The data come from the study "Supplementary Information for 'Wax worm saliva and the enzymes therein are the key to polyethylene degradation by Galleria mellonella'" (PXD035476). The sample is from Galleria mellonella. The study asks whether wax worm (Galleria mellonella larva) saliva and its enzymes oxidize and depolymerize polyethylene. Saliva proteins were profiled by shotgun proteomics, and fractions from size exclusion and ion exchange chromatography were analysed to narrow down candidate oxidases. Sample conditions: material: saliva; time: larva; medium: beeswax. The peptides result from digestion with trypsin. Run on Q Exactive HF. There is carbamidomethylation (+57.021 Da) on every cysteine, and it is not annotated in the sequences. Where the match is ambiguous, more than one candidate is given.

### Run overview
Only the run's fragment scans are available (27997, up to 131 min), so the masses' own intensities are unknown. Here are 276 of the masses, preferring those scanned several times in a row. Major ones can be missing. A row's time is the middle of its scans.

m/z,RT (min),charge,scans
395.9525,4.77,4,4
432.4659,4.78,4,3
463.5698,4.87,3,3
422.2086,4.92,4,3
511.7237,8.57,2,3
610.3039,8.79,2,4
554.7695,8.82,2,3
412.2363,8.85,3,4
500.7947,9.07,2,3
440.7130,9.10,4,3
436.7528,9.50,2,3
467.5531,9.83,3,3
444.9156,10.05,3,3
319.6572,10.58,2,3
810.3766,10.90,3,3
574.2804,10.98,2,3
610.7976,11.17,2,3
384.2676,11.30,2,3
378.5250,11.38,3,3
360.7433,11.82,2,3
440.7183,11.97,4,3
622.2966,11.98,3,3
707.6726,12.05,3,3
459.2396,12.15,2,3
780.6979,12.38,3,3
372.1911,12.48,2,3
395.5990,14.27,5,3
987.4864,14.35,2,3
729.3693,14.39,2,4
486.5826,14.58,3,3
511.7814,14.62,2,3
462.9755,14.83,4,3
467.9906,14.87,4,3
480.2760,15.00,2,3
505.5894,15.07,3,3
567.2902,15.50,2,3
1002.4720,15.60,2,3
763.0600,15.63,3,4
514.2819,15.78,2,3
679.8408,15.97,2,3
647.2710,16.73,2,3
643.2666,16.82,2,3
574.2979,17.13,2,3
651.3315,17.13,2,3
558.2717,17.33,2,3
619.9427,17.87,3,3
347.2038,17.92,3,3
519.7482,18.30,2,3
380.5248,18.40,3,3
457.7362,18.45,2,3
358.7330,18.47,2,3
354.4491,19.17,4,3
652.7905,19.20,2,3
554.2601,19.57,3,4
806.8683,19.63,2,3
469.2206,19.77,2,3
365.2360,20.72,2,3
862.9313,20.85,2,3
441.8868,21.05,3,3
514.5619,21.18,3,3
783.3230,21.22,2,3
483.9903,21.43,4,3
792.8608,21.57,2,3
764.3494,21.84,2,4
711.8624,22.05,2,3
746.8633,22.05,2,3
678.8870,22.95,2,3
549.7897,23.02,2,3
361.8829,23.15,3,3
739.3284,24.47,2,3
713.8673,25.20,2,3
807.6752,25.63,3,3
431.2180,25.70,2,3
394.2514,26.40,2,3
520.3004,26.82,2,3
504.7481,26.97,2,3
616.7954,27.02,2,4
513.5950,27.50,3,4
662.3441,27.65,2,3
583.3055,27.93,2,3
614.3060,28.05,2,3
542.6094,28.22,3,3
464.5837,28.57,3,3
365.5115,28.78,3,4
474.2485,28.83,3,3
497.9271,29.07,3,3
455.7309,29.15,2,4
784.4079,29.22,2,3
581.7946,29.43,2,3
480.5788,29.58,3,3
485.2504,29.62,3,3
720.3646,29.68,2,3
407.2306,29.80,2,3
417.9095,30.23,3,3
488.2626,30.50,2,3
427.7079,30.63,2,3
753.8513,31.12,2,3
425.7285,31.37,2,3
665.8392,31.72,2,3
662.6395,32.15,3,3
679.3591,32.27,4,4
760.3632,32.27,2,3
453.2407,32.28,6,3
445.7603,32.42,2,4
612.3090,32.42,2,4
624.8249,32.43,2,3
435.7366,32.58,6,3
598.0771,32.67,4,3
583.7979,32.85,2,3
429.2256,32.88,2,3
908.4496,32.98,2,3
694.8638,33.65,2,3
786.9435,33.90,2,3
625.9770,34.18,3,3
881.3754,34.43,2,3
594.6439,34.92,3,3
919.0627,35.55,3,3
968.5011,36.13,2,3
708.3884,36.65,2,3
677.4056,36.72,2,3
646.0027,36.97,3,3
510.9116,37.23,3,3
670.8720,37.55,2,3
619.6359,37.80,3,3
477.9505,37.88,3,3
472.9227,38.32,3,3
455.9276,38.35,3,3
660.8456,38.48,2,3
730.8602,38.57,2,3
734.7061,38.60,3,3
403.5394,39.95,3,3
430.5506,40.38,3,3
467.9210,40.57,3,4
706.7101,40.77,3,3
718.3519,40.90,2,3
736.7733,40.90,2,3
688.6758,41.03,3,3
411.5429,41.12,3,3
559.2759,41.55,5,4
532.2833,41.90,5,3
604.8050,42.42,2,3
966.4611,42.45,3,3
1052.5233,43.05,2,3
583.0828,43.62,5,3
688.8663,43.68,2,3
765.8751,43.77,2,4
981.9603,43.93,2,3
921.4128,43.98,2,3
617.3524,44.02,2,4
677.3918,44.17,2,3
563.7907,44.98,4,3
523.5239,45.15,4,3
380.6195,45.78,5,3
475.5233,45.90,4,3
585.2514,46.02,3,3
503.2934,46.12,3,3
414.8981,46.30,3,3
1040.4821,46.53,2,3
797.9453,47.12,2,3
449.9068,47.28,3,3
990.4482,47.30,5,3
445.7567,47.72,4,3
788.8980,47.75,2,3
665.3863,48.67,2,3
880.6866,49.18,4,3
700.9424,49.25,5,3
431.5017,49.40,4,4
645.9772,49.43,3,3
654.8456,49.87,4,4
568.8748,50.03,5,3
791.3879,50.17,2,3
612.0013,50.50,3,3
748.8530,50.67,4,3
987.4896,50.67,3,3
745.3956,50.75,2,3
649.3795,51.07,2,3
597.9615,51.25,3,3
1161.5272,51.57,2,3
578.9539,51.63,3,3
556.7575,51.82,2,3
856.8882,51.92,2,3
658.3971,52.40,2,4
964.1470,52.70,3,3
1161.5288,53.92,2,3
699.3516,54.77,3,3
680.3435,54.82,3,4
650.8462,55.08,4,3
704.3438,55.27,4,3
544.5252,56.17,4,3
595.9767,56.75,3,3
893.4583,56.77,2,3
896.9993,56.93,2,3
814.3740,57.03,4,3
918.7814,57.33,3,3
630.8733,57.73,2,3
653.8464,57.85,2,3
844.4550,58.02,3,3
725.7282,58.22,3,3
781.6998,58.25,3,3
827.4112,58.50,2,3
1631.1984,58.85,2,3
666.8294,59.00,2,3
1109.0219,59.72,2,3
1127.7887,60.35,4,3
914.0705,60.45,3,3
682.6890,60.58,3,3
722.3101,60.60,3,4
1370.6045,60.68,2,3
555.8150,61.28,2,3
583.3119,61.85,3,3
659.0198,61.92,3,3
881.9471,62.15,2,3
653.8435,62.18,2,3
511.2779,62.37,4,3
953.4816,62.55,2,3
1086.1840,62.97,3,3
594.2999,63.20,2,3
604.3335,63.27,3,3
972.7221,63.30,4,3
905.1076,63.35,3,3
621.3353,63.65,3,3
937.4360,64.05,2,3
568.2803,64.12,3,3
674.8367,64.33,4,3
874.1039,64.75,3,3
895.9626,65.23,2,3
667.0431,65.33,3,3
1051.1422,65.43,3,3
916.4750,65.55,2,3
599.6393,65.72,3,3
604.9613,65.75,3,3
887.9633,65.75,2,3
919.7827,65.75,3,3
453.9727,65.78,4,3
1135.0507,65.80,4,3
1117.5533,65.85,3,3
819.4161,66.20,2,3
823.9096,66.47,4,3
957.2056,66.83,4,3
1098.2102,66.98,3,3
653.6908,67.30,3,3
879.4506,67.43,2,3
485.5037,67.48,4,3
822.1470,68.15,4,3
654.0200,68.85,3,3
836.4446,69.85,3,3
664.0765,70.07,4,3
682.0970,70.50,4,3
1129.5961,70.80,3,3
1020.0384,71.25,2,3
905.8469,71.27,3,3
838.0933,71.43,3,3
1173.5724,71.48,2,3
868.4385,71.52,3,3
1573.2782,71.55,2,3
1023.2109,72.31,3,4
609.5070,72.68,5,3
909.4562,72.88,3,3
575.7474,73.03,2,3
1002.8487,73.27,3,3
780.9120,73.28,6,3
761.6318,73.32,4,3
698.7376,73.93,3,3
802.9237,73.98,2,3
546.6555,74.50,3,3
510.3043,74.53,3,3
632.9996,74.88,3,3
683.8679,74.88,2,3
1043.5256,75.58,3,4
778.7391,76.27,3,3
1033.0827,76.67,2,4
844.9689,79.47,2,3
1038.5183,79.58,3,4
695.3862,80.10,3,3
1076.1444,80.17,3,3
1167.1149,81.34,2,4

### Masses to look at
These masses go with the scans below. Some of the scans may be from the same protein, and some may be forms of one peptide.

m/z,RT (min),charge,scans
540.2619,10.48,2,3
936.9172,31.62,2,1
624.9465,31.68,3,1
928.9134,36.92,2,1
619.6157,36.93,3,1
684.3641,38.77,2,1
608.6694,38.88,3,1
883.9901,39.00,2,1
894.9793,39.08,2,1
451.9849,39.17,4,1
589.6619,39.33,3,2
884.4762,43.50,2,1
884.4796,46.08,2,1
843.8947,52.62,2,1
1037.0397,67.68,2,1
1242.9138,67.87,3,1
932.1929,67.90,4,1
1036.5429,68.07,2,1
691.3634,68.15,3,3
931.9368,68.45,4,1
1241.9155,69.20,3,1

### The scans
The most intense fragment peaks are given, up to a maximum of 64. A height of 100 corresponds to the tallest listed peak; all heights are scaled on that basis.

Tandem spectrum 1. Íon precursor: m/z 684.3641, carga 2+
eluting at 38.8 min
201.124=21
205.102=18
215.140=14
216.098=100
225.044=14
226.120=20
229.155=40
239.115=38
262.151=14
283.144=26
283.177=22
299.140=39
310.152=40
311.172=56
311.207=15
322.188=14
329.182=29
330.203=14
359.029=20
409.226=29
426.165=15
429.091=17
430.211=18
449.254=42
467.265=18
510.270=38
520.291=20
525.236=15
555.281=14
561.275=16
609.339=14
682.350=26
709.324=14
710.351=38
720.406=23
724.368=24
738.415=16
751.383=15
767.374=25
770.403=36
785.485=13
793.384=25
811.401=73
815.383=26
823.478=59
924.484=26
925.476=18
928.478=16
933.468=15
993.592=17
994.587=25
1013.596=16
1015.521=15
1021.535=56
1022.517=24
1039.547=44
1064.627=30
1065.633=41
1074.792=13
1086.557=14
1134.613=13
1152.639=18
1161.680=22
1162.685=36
Annotated peaks:
ion	m/z
y2	229.155
y3	330.203
y4	467.265
y7	738.415
y10	1039.547
y11	1152.639
b2	216.098
b3	329.182
y4-H2O	449.254
y5-H2O	520.291
y7-H2O	720.406
y10-H2O	1021.535
y11-H2O	1134.613
b3-H2O	311.172
internal AHT	310.152
internal IAH	322.188
Match: NTISDVSIAHTPL (confident)
From: Transferrin (LOC113509694, Q6UQ29)

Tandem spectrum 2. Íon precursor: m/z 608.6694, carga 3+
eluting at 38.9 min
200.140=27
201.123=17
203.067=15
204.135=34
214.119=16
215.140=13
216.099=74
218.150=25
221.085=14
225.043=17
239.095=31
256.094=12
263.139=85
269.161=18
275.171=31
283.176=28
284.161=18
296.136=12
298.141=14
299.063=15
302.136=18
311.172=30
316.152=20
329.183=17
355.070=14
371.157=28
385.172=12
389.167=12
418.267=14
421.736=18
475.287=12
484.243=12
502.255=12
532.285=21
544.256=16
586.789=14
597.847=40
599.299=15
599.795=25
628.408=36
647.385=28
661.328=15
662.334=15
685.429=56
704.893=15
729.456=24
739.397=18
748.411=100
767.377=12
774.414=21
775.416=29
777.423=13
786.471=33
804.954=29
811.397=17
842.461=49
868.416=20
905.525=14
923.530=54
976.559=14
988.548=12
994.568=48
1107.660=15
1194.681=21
Annotated peaks: none
Match: no reliable match

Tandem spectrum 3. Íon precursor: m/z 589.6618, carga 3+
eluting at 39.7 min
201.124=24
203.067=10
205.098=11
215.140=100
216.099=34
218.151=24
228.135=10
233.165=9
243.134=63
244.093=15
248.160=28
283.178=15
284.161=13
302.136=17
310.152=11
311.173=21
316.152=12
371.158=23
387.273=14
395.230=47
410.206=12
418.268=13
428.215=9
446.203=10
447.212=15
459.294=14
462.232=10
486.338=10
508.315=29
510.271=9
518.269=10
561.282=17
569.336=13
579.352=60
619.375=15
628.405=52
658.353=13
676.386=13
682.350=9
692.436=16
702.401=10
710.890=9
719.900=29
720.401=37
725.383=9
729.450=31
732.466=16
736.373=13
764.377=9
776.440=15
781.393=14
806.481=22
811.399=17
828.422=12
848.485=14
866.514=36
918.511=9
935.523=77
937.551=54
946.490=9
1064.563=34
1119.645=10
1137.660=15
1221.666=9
Against scan 1, the neutral mass is about 399.25 Da heavier. The peaks in common include that scan's b2. Moved by the same mass: that scan's y2 to 628.405 (y6 here), y3 to 729.450 (y7 here), y4 to 866.514 (y8 here), y7 to 1137.660 (y11 here).
Annotated peaks:
ion	m/z
y2	218.151
y4	418.268
y6	628.405
y7	729.450
y8	866.514
y9	937.551
y11	1137.660
y11²⁺	569.336
y13²⁺	676.386
y14²⁺	719.900
y15²⁺	776.440
b2	216.099
y2-NH3	201.124
y14-H2O²⁺	710.890
b3-H2O	311.173
b11-H2O²⁺	561.282
internal SDV	302.136
internal AHT	310.152
internal ISD	316.152
y14²⁺ iso1	720.401
Match: NTISDVSIAHTPLSLAK (confident)
From: Transferrin (LOC113509694, Q6UQ29)

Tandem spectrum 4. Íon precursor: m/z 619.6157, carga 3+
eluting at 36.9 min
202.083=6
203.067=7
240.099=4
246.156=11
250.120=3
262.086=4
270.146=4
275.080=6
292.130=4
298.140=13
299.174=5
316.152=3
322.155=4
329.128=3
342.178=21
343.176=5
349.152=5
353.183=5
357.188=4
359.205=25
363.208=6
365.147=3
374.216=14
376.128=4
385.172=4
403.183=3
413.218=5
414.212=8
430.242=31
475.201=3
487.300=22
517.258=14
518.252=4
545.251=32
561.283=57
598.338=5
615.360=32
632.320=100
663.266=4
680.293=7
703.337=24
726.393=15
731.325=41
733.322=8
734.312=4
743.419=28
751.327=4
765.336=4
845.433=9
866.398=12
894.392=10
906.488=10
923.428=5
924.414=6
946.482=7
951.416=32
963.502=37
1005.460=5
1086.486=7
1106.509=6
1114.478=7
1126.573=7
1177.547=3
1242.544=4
Annotated peaks:
ion	m/z
y3	359.205
y4	430.242
y5	561.283
y6	632.320
y8	845.433
y9	1005.460
y10	1106.509
y11	1177.547
b2	203.067
b3	316.152
b4	403.183
b6	680.293
b7	751.327
y3-NH3	342.178
y4-NH3	413.218
y8-H2O²⁺	414.212
y10-NH3²⁺	545.251
b3-H2O	298.140
b4-H2O	385.172
b6-NH3	663.266
b7-H2O	733.322
internal SN	202.083
internal TC	262.086
internal CN	275.080
internal NYA	349.152
internal SNY	365.147
internal TCN	376.128
internal TCNV	475.201
Match: DSLSNYATCNVAMAPSR (confident)
From: Transferrin (LOC113509694, Q6UQ29)
Further peaks fit a co-eluting peptide: RGEAMWYGYQQLQAR, charge 3, m/z 619.64; its peaks: y2 246.156, b3 343.176, y3 374.216, y4 487.300, y5 615.360, y6 743.419, b7 894.392, b8 951.416, y8 963.502, b9 1114.478, y9 1126.573, b10 1242.544

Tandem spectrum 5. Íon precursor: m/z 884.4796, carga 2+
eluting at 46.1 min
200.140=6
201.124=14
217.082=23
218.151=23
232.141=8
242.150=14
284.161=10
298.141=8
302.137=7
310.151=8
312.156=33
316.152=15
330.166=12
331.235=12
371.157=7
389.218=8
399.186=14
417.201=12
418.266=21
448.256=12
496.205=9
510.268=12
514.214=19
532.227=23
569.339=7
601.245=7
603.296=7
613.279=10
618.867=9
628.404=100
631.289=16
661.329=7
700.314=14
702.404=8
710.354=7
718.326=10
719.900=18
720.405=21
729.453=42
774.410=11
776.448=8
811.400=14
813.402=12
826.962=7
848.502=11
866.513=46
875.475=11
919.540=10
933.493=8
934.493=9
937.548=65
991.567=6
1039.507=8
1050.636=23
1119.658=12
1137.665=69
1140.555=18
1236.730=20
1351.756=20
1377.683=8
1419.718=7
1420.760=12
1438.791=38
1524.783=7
Relative to scan 3, the neutral mass is about 0.98 Da heavier. Shared peaks include scan 3's y6, y7, y8, y9, y11, y11²⁺, y14²⁺ and y15²⁺. Shifted by that mass: that scan's b2 to 217.082.
Annotated peaks:
ion	m/z
y2	218.151
y3	331.235
y4	418.266
y6	628.404
y7	729.453
y8	866.513
y9	937.548
y10	1050.636
y11	1137.665
y11²⁺	569.339
y12	1236.730
y12²⁺	618.867
y13	1351.756
y14	1438.791
y14²⁺	719.900
y15²⁺	776.448
y16²⁺	826.962
b2	217.082
b3	330.166
b4	417.201
b5	532.227
b6	631.289
b7	718.326
b10	1039.507
b11	1140.555
y2-H2O	200.140
y2-NH3	201.124
y8-H2O	848.502
y9-H2O	919.540
y11-H2O	1119.658
b3-H2O	312.156
b4-H2O	399.186
b5-H2O	514.214
b6-H2O	613.279
b7-H2O	700.314
b8-H2O	813.402
b14-H2O	1419.718
b14-H2O²⁺	710.354
a6	603.296
parent-H2O²⁺	875.475
internal ISD-H2O	298.141
internal SDV	302.137
internal AHT	310.151
internal ISD	316.152
y14²⁺ iso1	720.405
Match: N[Deamidated]TISDVSIAHTPLSLAK (confident)
From: Transferrin (LOC113509694, Q6UQ29)

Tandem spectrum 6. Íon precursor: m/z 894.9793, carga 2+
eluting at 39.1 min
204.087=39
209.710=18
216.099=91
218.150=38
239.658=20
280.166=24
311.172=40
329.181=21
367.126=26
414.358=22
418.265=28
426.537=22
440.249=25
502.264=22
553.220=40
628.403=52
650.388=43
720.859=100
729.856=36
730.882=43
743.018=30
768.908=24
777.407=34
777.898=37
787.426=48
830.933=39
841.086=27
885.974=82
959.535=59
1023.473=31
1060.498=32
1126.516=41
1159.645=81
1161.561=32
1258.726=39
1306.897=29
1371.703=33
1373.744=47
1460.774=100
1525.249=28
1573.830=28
Annotated peaks: none
Match: no reliable match

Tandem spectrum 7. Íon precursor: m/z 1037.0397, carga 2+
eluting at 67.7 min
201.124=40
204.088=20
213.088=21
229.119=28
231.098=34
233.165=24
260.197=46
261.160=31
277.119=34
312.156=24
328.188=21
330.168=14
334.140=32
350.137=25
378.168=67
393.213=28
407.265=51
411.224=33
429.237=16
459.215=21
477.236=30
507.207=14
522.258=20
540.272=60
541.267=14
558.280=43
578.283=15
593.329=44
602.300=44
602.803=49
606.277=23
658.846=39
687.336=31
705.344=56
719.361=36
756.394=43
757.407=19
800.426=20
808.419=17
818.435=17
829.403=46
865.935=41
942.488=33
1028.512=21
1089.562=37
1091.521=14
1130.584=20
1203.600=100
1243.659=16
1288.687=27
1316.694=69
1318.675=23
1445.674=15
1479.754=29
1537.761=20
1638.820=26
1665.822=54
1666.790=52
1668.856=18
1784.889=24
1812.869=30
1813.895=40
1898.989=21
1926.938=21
Annotated peaks:
ion	m/z
y2	260.197
y3	407.265
y5	593.329
y6	756.394
y9	1130.584
y10	1243.659
y13²⁺	808.419
y14²⁺	865.935
b7	829.403
b8	942.488
b9	1089.562
b10	1203.600
b10²⁺	602.300
b11	1316.694
b11²⁺	658.846
b12	1479.754
b14	1665.822
b15	1812.869
a11	1288.687
a15	1784.889
internal TDL-H2O	312.156
internal TDL	330.168
internal GEF	334.140
internal YGE	350.137
internal TDLF	477.236
b10²⁺ iso1	602.803
Match: LLDDRTDLFNIYGEFIK with an M+1 precursor (confident)
From: Transferrin (LOC113509694, Q6UQ29)

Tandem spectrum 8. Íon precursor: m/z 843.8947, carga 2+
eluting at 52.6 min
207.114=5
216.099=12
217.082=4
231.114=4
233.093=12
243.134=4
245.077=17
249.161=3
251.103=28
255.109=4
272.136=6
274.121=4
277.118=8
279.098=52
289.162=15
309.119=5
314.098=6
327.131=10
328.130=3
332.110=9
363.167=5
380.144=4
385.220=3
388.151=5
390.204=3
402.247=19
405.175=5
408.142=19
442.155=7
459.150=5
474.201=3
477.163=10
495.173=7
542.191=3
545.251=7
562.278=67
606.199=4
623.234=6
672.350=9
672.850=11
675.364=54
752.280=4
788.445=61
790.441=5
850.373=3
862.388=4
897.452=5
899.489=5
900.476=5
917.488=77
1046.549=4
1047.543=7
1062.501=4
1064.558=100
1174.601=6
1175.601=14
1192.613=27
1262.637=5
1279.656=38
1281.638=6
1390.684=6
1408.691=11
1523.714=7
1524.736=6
Annotated peaks:
ion	m/z
y2	289.162
y3	402.247
y4	562.278
y5	675.364
y6	788.445
y7	917.488
y8	1064.558
y9	1192.613
y10	1279.656
y11	1408.691
y12	1523.714
b2	279.098
b3	408.142
b4	495.173
b5	623.234
y2-NH3	272.136
y3-NH3	385.220
y4-NH3	545.251
y8-H2O	1046.549
y9-H2O	1174.601
y9-NH3	1175.601
y11-H2O	1390.684
b4-H2O	477.163
b5-NH3	606.199
a2	251.103
a3	380.144
internal SQ	216.099
internal ES	217.082
internal EL	243.134
internal DE	245.077
internal LC	274.121
internal FE	277.118
internal DES-H2O	314.098
internal DES	332.110
internal SQF	363.167
internal FEL	390.204
internal QFE	405.175
Match: YDESQFELLCLNR (confident)
From: Transferrin (LOC113509694, Q6UQ29)

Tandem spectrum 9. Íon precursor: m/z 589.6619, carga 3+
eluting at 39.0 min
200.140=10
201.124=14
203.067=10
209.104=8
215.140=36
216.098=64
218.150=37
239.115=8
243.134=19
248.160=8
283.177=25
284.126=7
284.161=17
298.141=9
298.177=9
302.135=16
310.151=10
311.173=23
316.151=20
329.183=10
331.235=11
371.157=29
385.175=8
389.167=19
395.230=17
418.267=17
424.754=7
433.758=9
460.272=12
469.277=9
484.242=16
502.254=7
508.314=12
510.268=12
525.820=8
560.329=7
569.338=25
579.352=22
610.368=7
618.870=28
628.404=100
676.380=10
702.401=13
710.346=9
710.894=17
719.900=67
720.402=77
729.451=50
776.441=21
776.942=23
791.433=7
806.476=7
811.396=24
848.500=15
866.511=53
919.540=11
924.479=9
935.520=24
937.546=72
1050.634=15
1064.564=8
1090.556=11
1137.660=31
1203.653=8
Same precursor as scan 3. The peaks in common include that scan's y7, y8, y9, y11, y11²⁺, y13²⁺, y14²⁺ and y15²⁺.
Annotated peaks:
ion	m/z
y2	218.150
y3	331.235
y4	418.267
y6	628.404
y7	729.451
y8	866.511
y8²⁺	433.758
y9	937.546
y9²⁺	469.277
y10	1050.634
y10²⁺	525.820
y11	1137.660
y11²⁺	569.338
y12²⁺	618.870
y13²⁺	676.380
y14²⁺	719.900
y15²⁺	776.441
b2	216.098
b3	329.183
y2-H2O	200.140
y2-NH3	201.124
y8-H2O	848.500
y8-H2O²⁺	424.754
y9-H2O	919.540
y9-H2O²⁺	460.272
y11-H2O²⁺	560.329
y14-H2O²⁺	710.894
b3-H2O	311.173
internal SD	203.067
internal AH	209.104
internal TI	215.140
internal HT	239.115
internal SDV-H2O	284.126
internal ISD-H2O	298.141
internal PLS	298.177
internal SDV	302.135
internal AHT	310.151
internal ISD	316.151
internal SDVS	389.167
y14²⁺ iso1	720.402
y15²⁺ iso1	776.942
Match: NTISDVSIAHTPLSLAK (confident)
From: Transferrin (LOC113509694, Q6UQ29)
Further peaks fit a co-eluting peptide: LEENIALFTK, charge 2, m/z 589.33; its peaks: b2 243.134, y2 248.160, y3 395.230, y4 508.314, y5 579.352, y7 806.476, y8 935.520, y9 1064.564

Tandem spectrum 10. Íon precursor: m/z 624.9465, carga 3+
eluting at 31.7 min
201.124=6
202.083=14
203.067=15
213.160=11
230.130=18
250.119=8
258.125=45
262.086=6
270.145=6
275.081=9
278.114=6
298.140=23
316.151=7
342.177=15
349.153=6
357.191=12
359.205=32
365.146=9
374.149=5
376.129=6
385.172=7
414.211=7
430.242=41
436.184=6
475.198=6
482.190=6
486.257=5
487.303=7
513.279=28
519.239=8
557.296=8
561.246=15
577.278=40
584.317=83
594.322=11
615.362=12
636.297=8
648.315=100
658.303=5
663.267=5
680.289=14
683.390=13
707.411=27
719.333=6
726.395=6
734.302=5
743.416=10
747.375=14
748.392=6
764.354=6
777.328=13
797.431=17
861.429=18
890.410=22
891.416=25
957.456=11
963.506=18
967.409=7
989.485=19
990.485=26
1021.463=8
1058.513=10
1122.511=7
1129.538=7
Relative to scan 4, this peptide measures about 15.99 Da heavier. Shared peaks include scan 4's b2, b3, b6, y3 and y4. Moved by the same mass: scan 4's y5 to 577.278, y6 to 648.315, y8 to 861.429, y9 to 1021.463, y10 to 1122.511.
Annotated peaks:
ion	m/z
y3	359.205
y4	430.242
y5	577.278
y6	648.315
y7	747.375
y8	861.429
y9	1021.463
y10	1122.511
b2	203.067
b3	316.151
b6	680.289
y3-NH3	342.177
y5-CH4SO	513.279
y6-CH4SO	584.317
y7-CH4SO	683.390
y8-CH4SO	797.431
y9-CH4SO	957.456
y10-CH4SO	1058.513
y11-CH4SO	1129.538
b3-H2O	298.140
b4-H2O	385.172
b6-NH3	663.267
b7-NH3	734.302
internal NYA	349.153
internal SNY	365.146
internal CNV	374.149
internal TCN	376.129
internal SNYA	436.184
internal TCNV	475.198
Match: DSLSNYATCNVAM[Oxidation]APSR (confident)
From: Transferrin (LOC113509694, Q6UQ29)
Further peaks fit a co-eluting peptide: RGEAM[Oxidation]WYGYQQLQAR, charge 3, m/z 624.97; its peaks: b4 414.211, y4 487.303, b5 561.246, y5 615.362, y6 743.416, y8 963.506, b8 967.409

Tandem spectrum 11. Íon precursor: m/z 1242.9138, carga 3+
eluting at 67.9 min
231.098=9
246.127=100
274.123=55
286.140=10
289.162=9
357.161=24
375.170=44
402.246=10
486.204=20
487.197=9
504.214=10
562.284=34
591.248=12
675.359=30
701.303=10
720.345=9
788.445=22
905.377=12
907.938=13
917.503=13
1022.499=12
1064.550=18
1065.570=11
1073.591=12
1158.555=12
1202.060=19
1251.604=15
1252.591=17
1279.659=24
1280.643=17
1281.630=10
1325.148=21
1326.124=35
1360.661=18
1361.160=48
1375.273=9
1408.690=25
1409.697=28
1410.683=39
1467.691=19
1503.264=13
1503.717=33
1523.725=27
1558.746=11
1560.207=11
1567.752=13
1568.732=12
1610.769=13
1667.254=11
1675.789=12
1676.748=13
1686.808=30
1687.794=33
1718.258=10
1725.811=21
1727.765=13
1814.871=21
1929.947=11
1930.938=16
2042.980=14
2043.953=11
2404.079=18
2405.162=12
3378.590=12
Annotated peaks:
ion	m/z
y2	289.162
y3	402.246
y4	562.284
y5	675.359
y6	788.445
y7	917.503
y8	1064.550
y10	1279.659
y11	1408.690
y12	1523.725
y13	1686.808
y14	1814.871
y14²⁺	907.938
y16	2042.980
y19²⁺	1158.555
y20²⁺	1202.060
y21²⁺	1251.604
y22²⁺	1325.148
y23²⁺	1360.661
y25²⁺	1467.691
y28²⁺	1610.769
y30²⁺	1725.811
b2	274.123
b3	375.170
b4	504.214
b5	591.248
b8	905.377
b30²⁺	1718.258
y27-NH3²⁺	1558.746
b3-H2O	357.161
b4-H2O	486.204
b6-H2O	701.303
a2	246.127
internal TE	231.098
internal ADV	286.140
y23²⁺ iso1	1361.160
y11 iso1	1409.697
Match: CLTESQADVAFVSSADLDKYDESQFELLCLNR with an M+3 precursor (confident)
From: Transferrin (LOC113509694, Q6UQ29)

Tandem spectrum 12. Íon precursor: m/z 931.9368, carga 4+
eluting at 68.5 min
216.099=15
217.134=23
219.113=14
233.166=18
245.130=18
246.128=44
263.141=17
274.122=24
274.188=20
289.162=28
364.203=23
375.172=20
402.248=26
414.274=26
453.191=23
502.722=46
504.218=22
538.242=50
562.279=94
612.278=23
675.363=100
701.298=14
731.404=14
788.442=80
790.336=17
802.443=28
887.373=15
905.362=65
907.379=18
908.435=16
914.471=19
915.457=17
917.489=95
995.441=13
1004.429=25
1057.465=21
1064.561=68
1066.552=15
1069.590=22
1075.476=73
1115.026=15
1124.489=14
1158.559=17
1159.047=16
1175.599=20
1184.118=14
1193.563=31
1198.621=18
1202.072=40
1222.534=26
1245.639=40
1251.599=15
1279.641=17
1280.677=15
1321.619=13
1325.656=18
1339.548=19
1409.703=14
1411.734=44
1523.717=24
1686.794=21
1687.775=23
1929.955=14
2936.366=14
Annotated peaks:
ion	m/z
y2	289.162
y3	402.248
y4	562.279
y5	675.363
y6	788.442
y7	917.489
y8	1064.561
y10	1279.641
y12	1523.717
y13	1686.794
y18²⁺	1115.026
y19²⁺	1158.559
y20²⁺	1202.072
y21²⁺	1251.599
b2	274.122
b3	375.172
b4	504.218
b7	790.336
b8	905.362
b9	1004.429
b10	1075.476
b11	1222.534
b12	1321.619
y9-NH3	1175.599
y20-NH3²⁺	1193.563
b6-H2O	701.298
b8-H2O	887.373
b10-H2O	1057.465
a2	246.128
internal SQ	216.099
internal AF	219.113
Match: CLTESQADVAFVSSADLDKYDESQFELLCLNR with an M+1 precursor (confident)
From: Transferrin (LOC113509694, Q6UQ29)

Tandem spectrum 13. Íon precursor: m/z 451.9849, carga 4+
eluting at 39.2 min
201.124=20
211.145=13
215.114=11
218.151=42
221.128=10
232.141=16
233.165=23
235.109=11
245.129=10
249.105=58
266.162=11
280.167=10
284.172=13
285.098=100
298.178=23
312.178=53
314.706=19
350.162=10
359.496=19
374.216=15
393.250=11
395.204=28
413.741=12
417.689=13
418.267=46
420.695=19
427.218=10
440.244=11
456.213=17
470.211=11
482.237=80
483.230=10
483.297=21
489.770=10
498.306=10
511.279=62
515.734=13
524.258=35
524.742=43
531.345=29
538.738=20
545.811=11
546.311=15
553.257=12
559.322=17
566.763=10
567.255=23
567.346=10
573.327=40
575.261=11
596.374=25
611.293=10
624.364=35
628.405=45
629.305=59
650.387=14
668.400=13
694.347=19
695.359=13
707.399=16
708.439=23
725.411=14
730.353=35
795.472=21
Annotated peaks:
ion	m/z
y2	218.151
y4	418.267
y5	531.345
y6	628.405
y6²⁺	314.706
y13²⁺	695.359
b10²⁺	538.738
b13²⁺	694.347
y2-NH3	201.124
y14-NH3²⁺	730.353
Match: NTISDVSIAHTPLSLAK, carrying a potassium ion in place of a proton (+37.956 Da) at an undetermined site (tentative)
From: Transferrin (LOC113509694, Q6UQ29), if the peptide is right

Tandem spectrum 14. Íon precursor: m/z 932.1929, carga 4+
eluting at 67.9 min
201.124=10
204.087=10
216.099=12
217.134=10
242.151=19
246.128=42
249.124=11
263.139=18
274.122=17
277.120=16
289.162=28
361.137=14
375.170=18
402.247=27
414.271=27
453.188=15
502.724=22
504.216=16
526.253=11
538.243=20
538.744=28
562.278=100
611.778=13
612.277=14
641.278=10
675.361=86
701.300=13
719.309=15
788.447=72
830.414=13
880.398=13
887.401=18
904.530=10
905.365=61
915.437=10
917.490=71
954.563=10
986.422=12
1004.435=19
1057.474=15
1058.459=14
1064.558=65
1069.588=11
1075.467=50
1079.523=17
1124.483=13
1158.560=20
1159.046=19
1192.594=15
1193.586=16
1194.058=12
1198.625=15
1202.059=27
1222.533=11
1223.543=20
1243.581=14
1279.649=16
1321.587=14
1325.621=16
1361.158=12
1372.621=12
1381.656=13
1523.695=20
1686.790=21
Annotated peaks:
ion	m/z
y2	289.162
y3	402.247
y4	562.278
y5	675.361
y6	788.447
y7	917.490
y8	1064.558
y9	1192.594
y10	1279.649
y12	1523.695
y13	1686.790
y17²⁺	1079.523
y19²⁺	1158.560
y20²⁺	1202.059
b2	274.122
b3	375.170
b4	504.216
b6	719.309
b8	905.365
b9	1004.435
b10	1075.467
b11	1222.533
b12	1321.587
b6-H2O	701.300
b9-H2O	986.422
b10-H2O	1057.474
b10-NH3	1058.459
a2	246.128
internal SQ	216.099
internal FE-CO	249.124
internal FE	277.120
internal SSAD	361.137
b11 iso1	1223.543
Match: CLTESQADVAFVSSADLDKYDESQFELLCLNR with an M+2 precursor (confident)
From: Transferrin (LOC113509694, Q6UQ29)

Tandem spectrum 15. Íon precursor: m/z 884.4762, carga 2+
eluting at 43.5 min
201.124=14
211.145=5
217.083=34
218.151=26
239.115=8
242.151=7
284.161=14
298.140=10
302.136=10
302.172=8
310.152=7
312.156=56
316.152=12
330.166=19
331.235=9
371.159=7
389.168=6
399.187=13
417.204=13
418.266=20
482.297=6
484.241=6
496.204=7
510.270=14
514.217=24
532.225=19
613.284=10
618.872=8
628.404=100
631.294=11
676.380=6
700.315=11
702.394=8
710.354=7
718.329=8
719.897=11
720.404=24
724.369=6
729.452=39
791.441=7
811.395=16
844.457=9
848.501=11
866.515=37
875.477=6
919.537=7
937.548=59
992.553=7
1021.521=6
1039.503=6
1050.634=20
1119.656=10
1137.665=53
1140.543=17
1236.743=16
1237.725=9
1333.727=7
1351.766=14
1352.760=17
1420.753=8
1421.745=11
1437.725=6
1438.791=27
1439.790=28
The same precursor as scan 5, but 3 min earlier. Shared peaks include scan 5's y9, y10, y11, y12, y12²⁺, y13, y14 and y14²⁺.
Annotated peaks:
ion	m/z
y2	218.151
y3	331.235
y4	418.266
y6	628.404
y7	729.452
y8	866.515
y9	937.548
y10	1050.634
y11	1137.665
y12	1236.743
y12²⁺	618.872
y13	1351.766
y13²⁺	676.380
y14	1438.791
y14²⁺	719.897
b2	217.083
b3	330.166
b4	417.204
b5	532.225
b6	631.294
b7	718.329
b10	1039.503
b11	1140.543
b14	1437.725
y2-NH3	201.124
y8-H2O	848.501
y9-H2O	919.537
y11-H2O	1119.656
b3-H2O	312.156
b4-H2O	399.187
b5-H2O	514.217
b6-H2O	613.284
b7-H2O	700.315
b14-H2O²⁺	710.354
a3	302.172
parent-H2O²⁺	875.477
internal PL	211.145
internal HT	239.115
internal ISD-H2O	298.140
internal SDV	302.136
internal AHT	310.152
internal ISD	316.152
internal SDVS	389.168
internal PLSLA	482.297
y13 iso1	1352.760
y14 iso1	1439.790
Match: N[Deamidated]TISDVSIAHTPLSLAK (confident)
From: Transferrin (LOC113509694, Q6UQ29)

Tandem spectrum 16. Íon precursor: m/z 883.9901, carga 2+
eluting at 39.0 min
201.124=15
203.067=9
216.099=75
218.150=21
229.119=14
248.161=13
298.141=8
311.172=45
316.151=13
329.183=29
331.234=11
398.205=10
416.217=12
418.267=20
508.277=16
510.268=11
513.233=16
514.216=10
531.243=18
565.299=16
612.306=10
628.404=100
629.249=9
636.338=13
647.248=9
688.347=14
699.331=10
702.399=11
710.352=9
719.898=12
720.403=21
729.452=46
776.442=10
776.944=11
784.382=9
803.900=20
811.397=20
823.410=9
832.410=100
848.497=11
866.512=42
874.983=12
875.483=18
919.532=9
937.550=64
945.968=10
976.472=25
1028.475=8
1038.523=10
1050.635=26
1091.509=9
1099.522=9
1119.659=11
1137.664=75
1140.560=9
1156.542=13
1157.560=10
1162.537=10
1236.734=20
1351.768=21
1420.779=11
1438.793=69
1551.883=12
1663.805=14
The same neutral mass as scan 9, in a different charge state and at about the same time. Recurring here: that scan's y6, y7, y8, y9, y10, y11, y14²⁺ and y15²⁺.
Annotated peaks:
ion	m/z
y2	218.150
y3	331.234
y4	418.267
y6	628.404
y7	729.452
y8	866.512
y9	937.550
y10	1050.635
y11	1137.664
y12	1236.734
y13	1351.768
y14	1438.793
y14²⁺	719.898
y15	1551.883
y15²⁺	776.442
b2	216.099
b3	329.183
b4	416.217
b5	531.243
b10	1038.523
y2-NH3	201.124
y8-H2O	848.497
y9-H2O	919.532
y11-H2O	1119.659
y14-H2O	1420.779
b3-H2O	311.172
b4-H2O	398.205
b5-H2O	513.233
b5-NH3	514.216
b6-H2O	612.306
b7-H2O	699.331
parent-H2O²⁺	874.983
parent-NH3²⁺	875.483
internal SD	203.067
internal ISD-H2O	298.141
internal ISD	316.151
y15²⁺ iso1	776.944
Match: NTISDVSIAHTPLSLAK (confident)
From: Transferrin (LOC113509694, Q6UQ29)

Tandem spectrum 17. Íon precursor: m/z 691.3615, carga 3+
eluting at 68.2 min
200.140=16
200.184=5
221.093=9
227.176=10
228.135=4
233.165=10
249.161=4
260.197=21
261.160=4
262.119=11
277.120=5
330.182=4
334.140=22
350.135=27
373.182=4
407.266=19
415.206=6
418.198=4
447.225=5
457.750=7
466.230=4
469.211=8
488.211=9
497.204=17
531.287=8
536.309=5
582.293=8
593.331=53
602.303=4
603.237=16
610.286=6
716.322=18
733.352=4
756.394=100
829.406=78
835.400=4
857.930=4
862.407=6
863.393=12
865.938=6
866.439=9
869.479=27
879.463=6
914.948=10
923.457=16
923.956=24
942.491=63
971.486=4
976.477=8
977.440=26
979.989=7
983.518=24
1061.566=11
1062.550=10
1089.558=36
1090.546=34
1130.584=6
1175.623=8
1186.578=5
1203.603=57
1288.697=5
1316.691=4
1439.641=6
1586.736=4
Annotated peaks:
ion	m/z
y2	260.197
y3	407.266
y4	536.309
y5	593.331
y6	756.394
y7	869.479
y8	983.518
y9	1130.584
y14²⁺	865.938
y15²⁺	923.457
y16²⁺	979.989
b2	227.176
b7	829.406
b7²⁺	415.206
b8	942.491
b9	1089.558
b10	1203.603
b10²⁺	602.303
b11	1316.691
y15-NH3²⁺	914.948
y16-NH3²⁺	971.486
b10-NH3	1186.578
a9	1061.566
a11	1288.697
internal NI-CO	200.140
internal YG	221.093
internal NI	228.135
internal LF-CO	233.165
internal LF	261.160
internal FN	262.119
internal EF	277.120
internal GEF	334.140
internal YGE	350.135
internal DRT	373.182
internal GEFI	447.225
internal DDRT	488.211
internal YGEF	497.204
y14²⁺ iso1	866.439
y15²⁺ iso1	923.956
Match: LLDDRTDLFNIYGEFIK (confident)
From: Transferrin (LOC113509694, Q6UQ29)

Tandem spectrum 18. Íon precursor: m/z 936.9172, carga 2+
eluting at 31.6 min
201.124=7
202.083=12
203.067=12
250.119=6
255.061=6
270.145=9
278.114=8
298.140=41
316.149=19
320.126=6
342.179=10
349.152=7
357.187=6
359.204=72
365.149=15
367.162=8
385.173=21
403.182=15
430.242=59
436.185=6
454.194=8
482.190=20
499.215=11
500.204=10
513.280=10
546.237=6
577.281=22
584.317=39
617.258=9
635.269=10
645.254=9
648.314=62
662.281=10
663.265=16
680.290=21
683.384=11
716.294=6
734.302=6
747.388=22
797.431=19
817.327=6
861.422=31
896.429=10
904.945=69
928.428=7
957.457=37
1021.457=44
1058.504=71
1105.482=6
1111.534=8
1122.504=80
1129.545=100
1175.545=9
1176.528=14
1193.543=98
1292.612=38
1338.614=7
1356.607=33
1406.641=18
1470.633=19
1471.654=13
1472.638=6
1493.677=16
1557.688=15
Same neutral mass as scan 10, in a different charge state and at about the same time. The peaks in common include scan 10's y3, y4, y5, y6, y7, y8, y9 and y10.
Annotated peaks:
ion	m/z
y3	359.204
y4	430.242
y5	577.281
y6	648.314
y7	747.388
y8	861.422
y9	1021.457
y10	1122.504
y11	1193.543
y12	1356.607
y14	1557.688
b2	203.067
b3	316.149
b4	403.182
b6	680.290
y3-NH3	342.179
y5-CH4SO	513.280
y6-CH4SO	584.317
y7-CH4SO	683.384
y8-CH4SO	797.431
y9-CH4SO	957.457
y10-CH4SO	1058.504
y10-NH3	1105.482
y11-CH4SO	1129.545
y12-CH4SO	1292.612
y13-CH4SO	1406.641
y14-CH4SO	1493.677
b3-H2O	298.140
b4-H2O	385.173
b5-H2O	499.215
b5-NH3	500.204
b6-H2O	662.281
b6-NH3	663.265
b7-NH3	734.302
internal SL	201.124
internal SN	202.083
internal NY-CO	250.119
internal NY	278.114
internal NYA	349.152
internal SNY	365.149
internal SNYA	436.185
Match: DSLSNYATCNVAM[Oxidation]APSR (confident)
From: Transferrin (LOC113509694, Q6UQ29)

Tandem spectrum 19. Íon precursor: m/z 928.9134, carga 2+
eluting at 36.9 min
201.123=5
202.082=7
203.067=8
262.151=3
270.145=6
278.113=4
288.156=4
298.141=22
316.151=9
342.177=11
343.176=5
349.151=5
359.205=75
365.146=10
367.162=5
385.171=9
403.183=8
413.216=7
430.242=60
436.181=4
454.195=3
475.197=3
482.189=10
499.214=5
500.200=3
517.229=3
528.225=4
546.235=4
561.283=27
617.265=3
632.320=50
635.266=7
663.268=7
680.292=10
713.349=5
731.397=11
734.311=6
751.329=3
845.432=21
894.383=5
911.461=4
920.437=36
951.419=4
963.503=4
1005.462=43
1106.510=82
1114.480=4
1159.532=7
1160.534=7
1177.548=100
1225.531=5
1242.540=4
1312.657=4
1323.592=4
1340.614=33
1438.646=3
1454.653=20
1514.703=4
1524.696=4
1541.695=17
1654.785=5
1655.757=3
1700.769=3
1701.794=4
Same neutral mass as scan 4, in a different charge state and at about the same time. Recurring here: that scan's y3, y4, y5, y6, y8, y9, y10 and y11.
Annotated peaks:
ion	m/z
y2	262.151
y3	359.205
y4	430.242
y5	561.283
y6	632.320
y8	845.432
y9	1005.462
y10	1106.510
y11	1177.548
y12	1340.614
y13	1454.653
y14	1541.695
y15	1654.785
b2	203.067
b3	316.151
b4	403.183
b5	517.229
b6	680.292
b7	751.329
y3-NH3	342.177
y4-NH3	413.216
y11-H2O	1159.532
y12-NH3	1323.592
b3-H2O	298.141
b4-H2O	385.171
b5-H2O	499.214
b5-NH3	500.200
b6-NH3	663.268
a3	288.156
internal SL	201.123
internal SN	202.082
internal NY	278.113
internal NYA	349.151
internal SNY	365.146
internal SNYA	436.181
internal TCNV	475.197
y11-H2O iso1	1160.534
Match: DSLSNYATCNVAMAPSR (fairly confident)
From: Transferrin (LOC113509694, Q6UQ29)
Further peaks fit a co-eluting peptide: RGEAMWYGYQQLQAR, charge 2, m/z 928.95; its peaks: b3 343.176, b8 951.419, y8 963.503, b9 1114.480, b10 1242.540

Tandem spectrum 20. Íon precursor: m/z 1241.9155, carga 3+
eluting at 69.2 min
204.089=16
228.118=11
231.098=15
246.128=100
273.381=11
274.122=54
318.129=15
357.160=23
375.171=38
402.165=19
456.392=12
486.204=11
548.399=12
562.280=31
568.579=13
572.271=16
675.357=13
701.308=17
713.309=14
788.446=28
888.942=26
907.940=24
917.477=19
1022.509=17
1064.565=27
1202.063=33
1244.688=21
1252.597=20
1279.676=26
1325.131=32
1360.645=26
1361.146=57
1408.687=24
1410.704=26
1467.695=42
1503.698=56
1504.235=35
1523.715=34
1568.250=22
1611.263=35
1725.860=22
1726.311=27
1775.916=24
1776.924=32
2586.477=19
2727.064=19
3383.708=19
Relative to scan 8, the neutral mass is about 2036.95 Da heavier. Recurring here: that scan's y4, y5, y6, y7, y8, y11 and y12.
Annotated peaks:
ion	m/z
y4	562.280
y5	675.357
y6	788.446
y7	917.477
y8	1064.565
y11	1408.687
y12	1523.715
y14²⁺	907.940
y20²⁺	1202.063
y22²⁺	1325.131
y23²⁺	1360.645
y25²⁺	1467.695
b2	274.122
b3	375.171
b3-H2O	357.160
b4-H2O	486.204
a2	246.128
internal TE	231.098
internal TES	318.129
internal SQAD	402.165
y23²⁺ iso1	1361.146
Match: CLTESQADVAFVSSADLDKYDESQFELLCLNR (fairly confident)
From: Transferrin (LOC113509694, Q6UQ29)

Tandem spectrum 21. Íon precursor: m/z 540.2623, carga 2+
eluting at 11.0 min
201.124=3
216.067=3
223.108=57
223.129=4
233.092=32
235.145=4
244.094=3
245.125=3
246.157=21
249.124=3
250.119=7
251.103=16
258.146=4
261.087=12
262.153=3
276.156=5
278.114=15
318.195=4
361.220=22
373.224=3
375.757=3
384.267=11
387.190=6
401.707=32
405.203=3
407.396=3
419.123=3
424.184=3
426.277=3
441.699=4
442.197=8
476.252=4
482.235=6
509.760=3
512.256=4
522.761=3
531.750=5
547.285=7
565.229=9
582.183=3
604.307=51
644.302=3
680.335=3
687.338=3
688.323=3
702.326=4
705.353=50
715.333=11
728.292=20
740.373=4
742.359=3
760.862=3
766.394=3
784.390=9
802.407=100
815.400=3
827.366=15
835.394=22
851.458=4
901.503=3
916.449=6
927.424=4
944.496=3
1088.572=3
Annotated peaks:
ion	m/z
y2	262.153
y3	361.220
y4	476.252
y5	547.285
y6	604.307
y7	705.353
y8	802.407
y8²⁺	401.707
y9	916.449
b2	278.114
y2-NH3	245.125
y7-H2O	687.338
y7-NH3	688.323
y8-H2O	784.390
b2-NH3	261.087
a2	250.119
parent-NH3²⁺	531.750
internal GAD	244.094
internal PTGAD	442.197
Match: YNPTGADVSR (confident)
From: Transferrin (LOC113509694, Q6UQ29)

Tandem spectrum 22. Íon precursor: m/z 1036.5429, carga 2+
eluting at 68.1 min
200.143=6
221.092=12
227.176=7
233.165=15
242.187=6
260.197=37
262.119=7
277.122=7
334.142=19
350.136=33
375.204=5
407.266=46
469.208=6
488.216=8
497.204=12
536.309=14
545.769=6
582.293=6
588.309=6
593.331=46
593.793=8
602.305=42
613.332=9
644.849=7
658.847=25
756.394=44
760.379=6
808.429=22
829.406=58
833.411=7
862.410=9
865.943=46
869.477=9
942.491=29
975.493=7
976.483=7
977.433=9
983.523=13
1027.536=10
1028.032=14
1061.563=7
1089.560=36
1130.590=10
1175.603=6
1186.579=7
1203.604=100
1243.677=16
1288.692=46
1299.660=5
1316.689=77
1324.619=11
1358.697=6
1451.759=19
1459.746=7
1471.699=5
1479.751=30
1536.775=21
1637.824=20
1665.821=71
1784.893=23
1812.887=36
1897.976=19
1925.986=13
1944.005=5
Same neutral mass as scan 17, in a different charge state and at about the same time. Recurring here: that scan's y3, y4, y5, y6, y7, y8, y9 and y14²⁺.
Annotated peaks:
ion	m/z
y2	260.197
y3	407.266
y4	536.309
y5	593.331
y6	756.394
y7	869.477
y8	983.523
y9	1130.590
y10	1243.677
y11	1358.697
y12	1459.746
y13²⁺	808.429
y14²⁺	865.943
b2	227.176
b5	613.332
b7	829.406
b8	942.491
b9	1089.560
b10	1203.604
b10²⁺	602.305
b11	1316.689
b11²⁺	658.847
b12	1479.751
b13	1536.775
b14	1665.821
b14²⁺	833.411
b15	1812.887
y2-H2O	242.187
b10-NH3	1186.579
b10-NH3²⁺	593.793
b11-NH3	1299.660
b13-NH3²⁺	760.379
a9	1061.563
a10	1175.603
a11	1288.692
a12	1451.759
a14	1637.824
a15	1784.893
parent-H2O²⁺	1027.536
parent-NH3²⁺	1028.032
internal YG	221.092
internal FN	262.119
internal GEF	334.142
internal YGE	350.136
internal LFN	375.204
internal YGEF	497.204
Match: LLDDRTDLFNIYGEFIK (confident)
From: Transferrin (LOC113509694, Q6UQ29)

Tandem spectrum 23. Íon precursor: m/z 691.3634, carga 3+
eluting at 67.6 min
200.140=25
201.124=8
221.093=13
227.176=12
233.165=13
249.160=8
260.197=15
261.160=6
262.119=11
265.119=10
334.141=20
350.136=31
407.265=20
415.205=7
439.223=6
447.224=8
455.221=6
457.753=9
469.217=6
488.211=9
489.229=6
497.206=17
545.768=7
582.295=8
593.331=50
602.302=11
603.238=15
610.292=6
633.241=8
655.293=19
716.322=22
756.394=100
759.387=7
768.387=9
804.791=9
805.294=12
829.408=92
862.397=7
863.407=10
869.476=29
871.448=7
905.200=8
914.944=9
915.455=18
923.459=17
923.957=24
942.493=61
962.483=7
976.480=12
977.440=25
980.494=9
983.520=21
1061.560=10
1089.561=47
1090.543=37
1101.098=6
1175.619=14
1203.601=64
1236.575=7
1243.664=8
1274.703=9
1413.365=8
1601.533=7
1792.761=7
Same neutral mass as scan 22, at another charge and at about the same time. Shared peaks include that scan's b10²⁺, y2, y3, y5, y6, y7, y8 and y10.
Annotated peaks:
ion	m/z
y2	260.197
y3	407.265
y5	593.331
y6	756.394
y7	869.476
y8	983.520
y10	1243.664
y15²⁺	923.459
b2	227.176
b7	829.408
b7²⁺	415.205
b8	942.493
b9	1089.561
b10	1203.601
b10²⁺	602.302
y15-NH3²⁺	914.944
b4-H2O	439.223
a9	1061.560
internal YG	221.093
internal LF-CO	233.165
internal LF	261.160
internal FN	262.119
internal GEF	334.141
internal YGE	350.136
internal GEFI	447.224
internal DDRT	488.211
internal YGEF	497.206
y15²⁺ iso1	923.957
Match: LLDDRTDLFNIYGEFIK (confident)
From: Transferrin (LOC113509694, Q6UQ29)

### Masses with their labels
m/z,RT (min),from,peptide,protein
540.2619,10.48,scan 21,YNPTGADVSR,Transferrin (Q6UQ29)
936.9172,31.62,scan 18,DSLSNYATCNVAM[Oxidation]APSR,Transferrin (Q6UQ29)
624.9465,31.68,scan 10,DSLSNYATCNVAM[Oxidation]APSR,Transferrin (Q6UQ29)
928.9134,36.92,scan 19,DSLSNYATCNVAMAPSR,Transferrin (Q6UQ29)
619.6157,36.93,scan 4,DSLSNYATCNVAMAPSR,Transferrin (Q6UQ29)
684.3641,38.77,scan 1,NTISDVSIAHTPL,Transferrin (Q6UQ29)
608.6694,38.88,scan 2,unassigned,-
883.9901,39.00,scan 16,NTISDVSIAHTPLSLAK,Transferrin (Q6UQ29)
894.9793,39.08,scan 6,unassigned,-
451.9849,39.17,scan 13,"NTISDVSIAHTPLSLAK and a potassium ion in place of a proton (+37.956 Da), position not fixed by the fragments (only a guess)","Transferrin (Q6UQ29), if the peptide is right"
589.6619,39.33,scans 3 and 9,NTISDVSIAHTPLSLAK,Transferrin (Q6UQ29)
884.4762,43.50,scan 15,N[Deamidated]TISDVSIAHTPLSLAK,Transferrin (Q6UQ29)
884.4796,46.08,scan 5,N[Deamidated]TISDVSIAHTPLSLAK,Transferrin (Q6UQ29)
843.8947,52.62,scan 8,YDESQFELLCLNR,Transferrin (Q6UQ29)
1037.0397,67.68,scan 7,LLDDRTDLFNIYGEFIK with an M+1 precursor,Transferrin (Q6UQ29)
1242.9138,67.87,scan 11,CLTESQADVAFVSSADLDKYDESQFELLCLNR with an M+3 precursor,Transferrin (Q6UQ29)
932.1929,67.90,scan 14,CLTESQADVAFVSSADLDKYDESQFELLCLNR with an M+2 precursor,Transferrin (Q6UQ29)
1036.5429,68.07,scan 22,LLDDRTDLFNIYGEFIK,Transferrin (Q6UQ29)
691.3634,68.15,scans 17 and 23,LLDDRTDLFNIYGEFIK,Transferrin (Q6UQ29)
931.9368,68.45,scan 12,CLTESQADVAFVSSADLDKYDESQFELLCLNR with an M+1 precursor,Transferrin (Q6UQ29)
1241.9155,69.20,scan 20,CLTESQADVAFVSSADLDKYDESQFELLCLNR,Transferrin (Q6UQ29)

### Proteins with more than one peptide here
- Scans 1, 3, 4, 5, 7, 8, 9, 10, 11, 12, 14, 15, 16, 17, 18, 19, 20, 21, 22 and 23: 7 peptides of Transferrin (LOC113509694, Q6UQ29). These scans cover residues 528-537, 550-581, 587-603 and 610-643 of its 680 residues. Scan 13 may belong here too.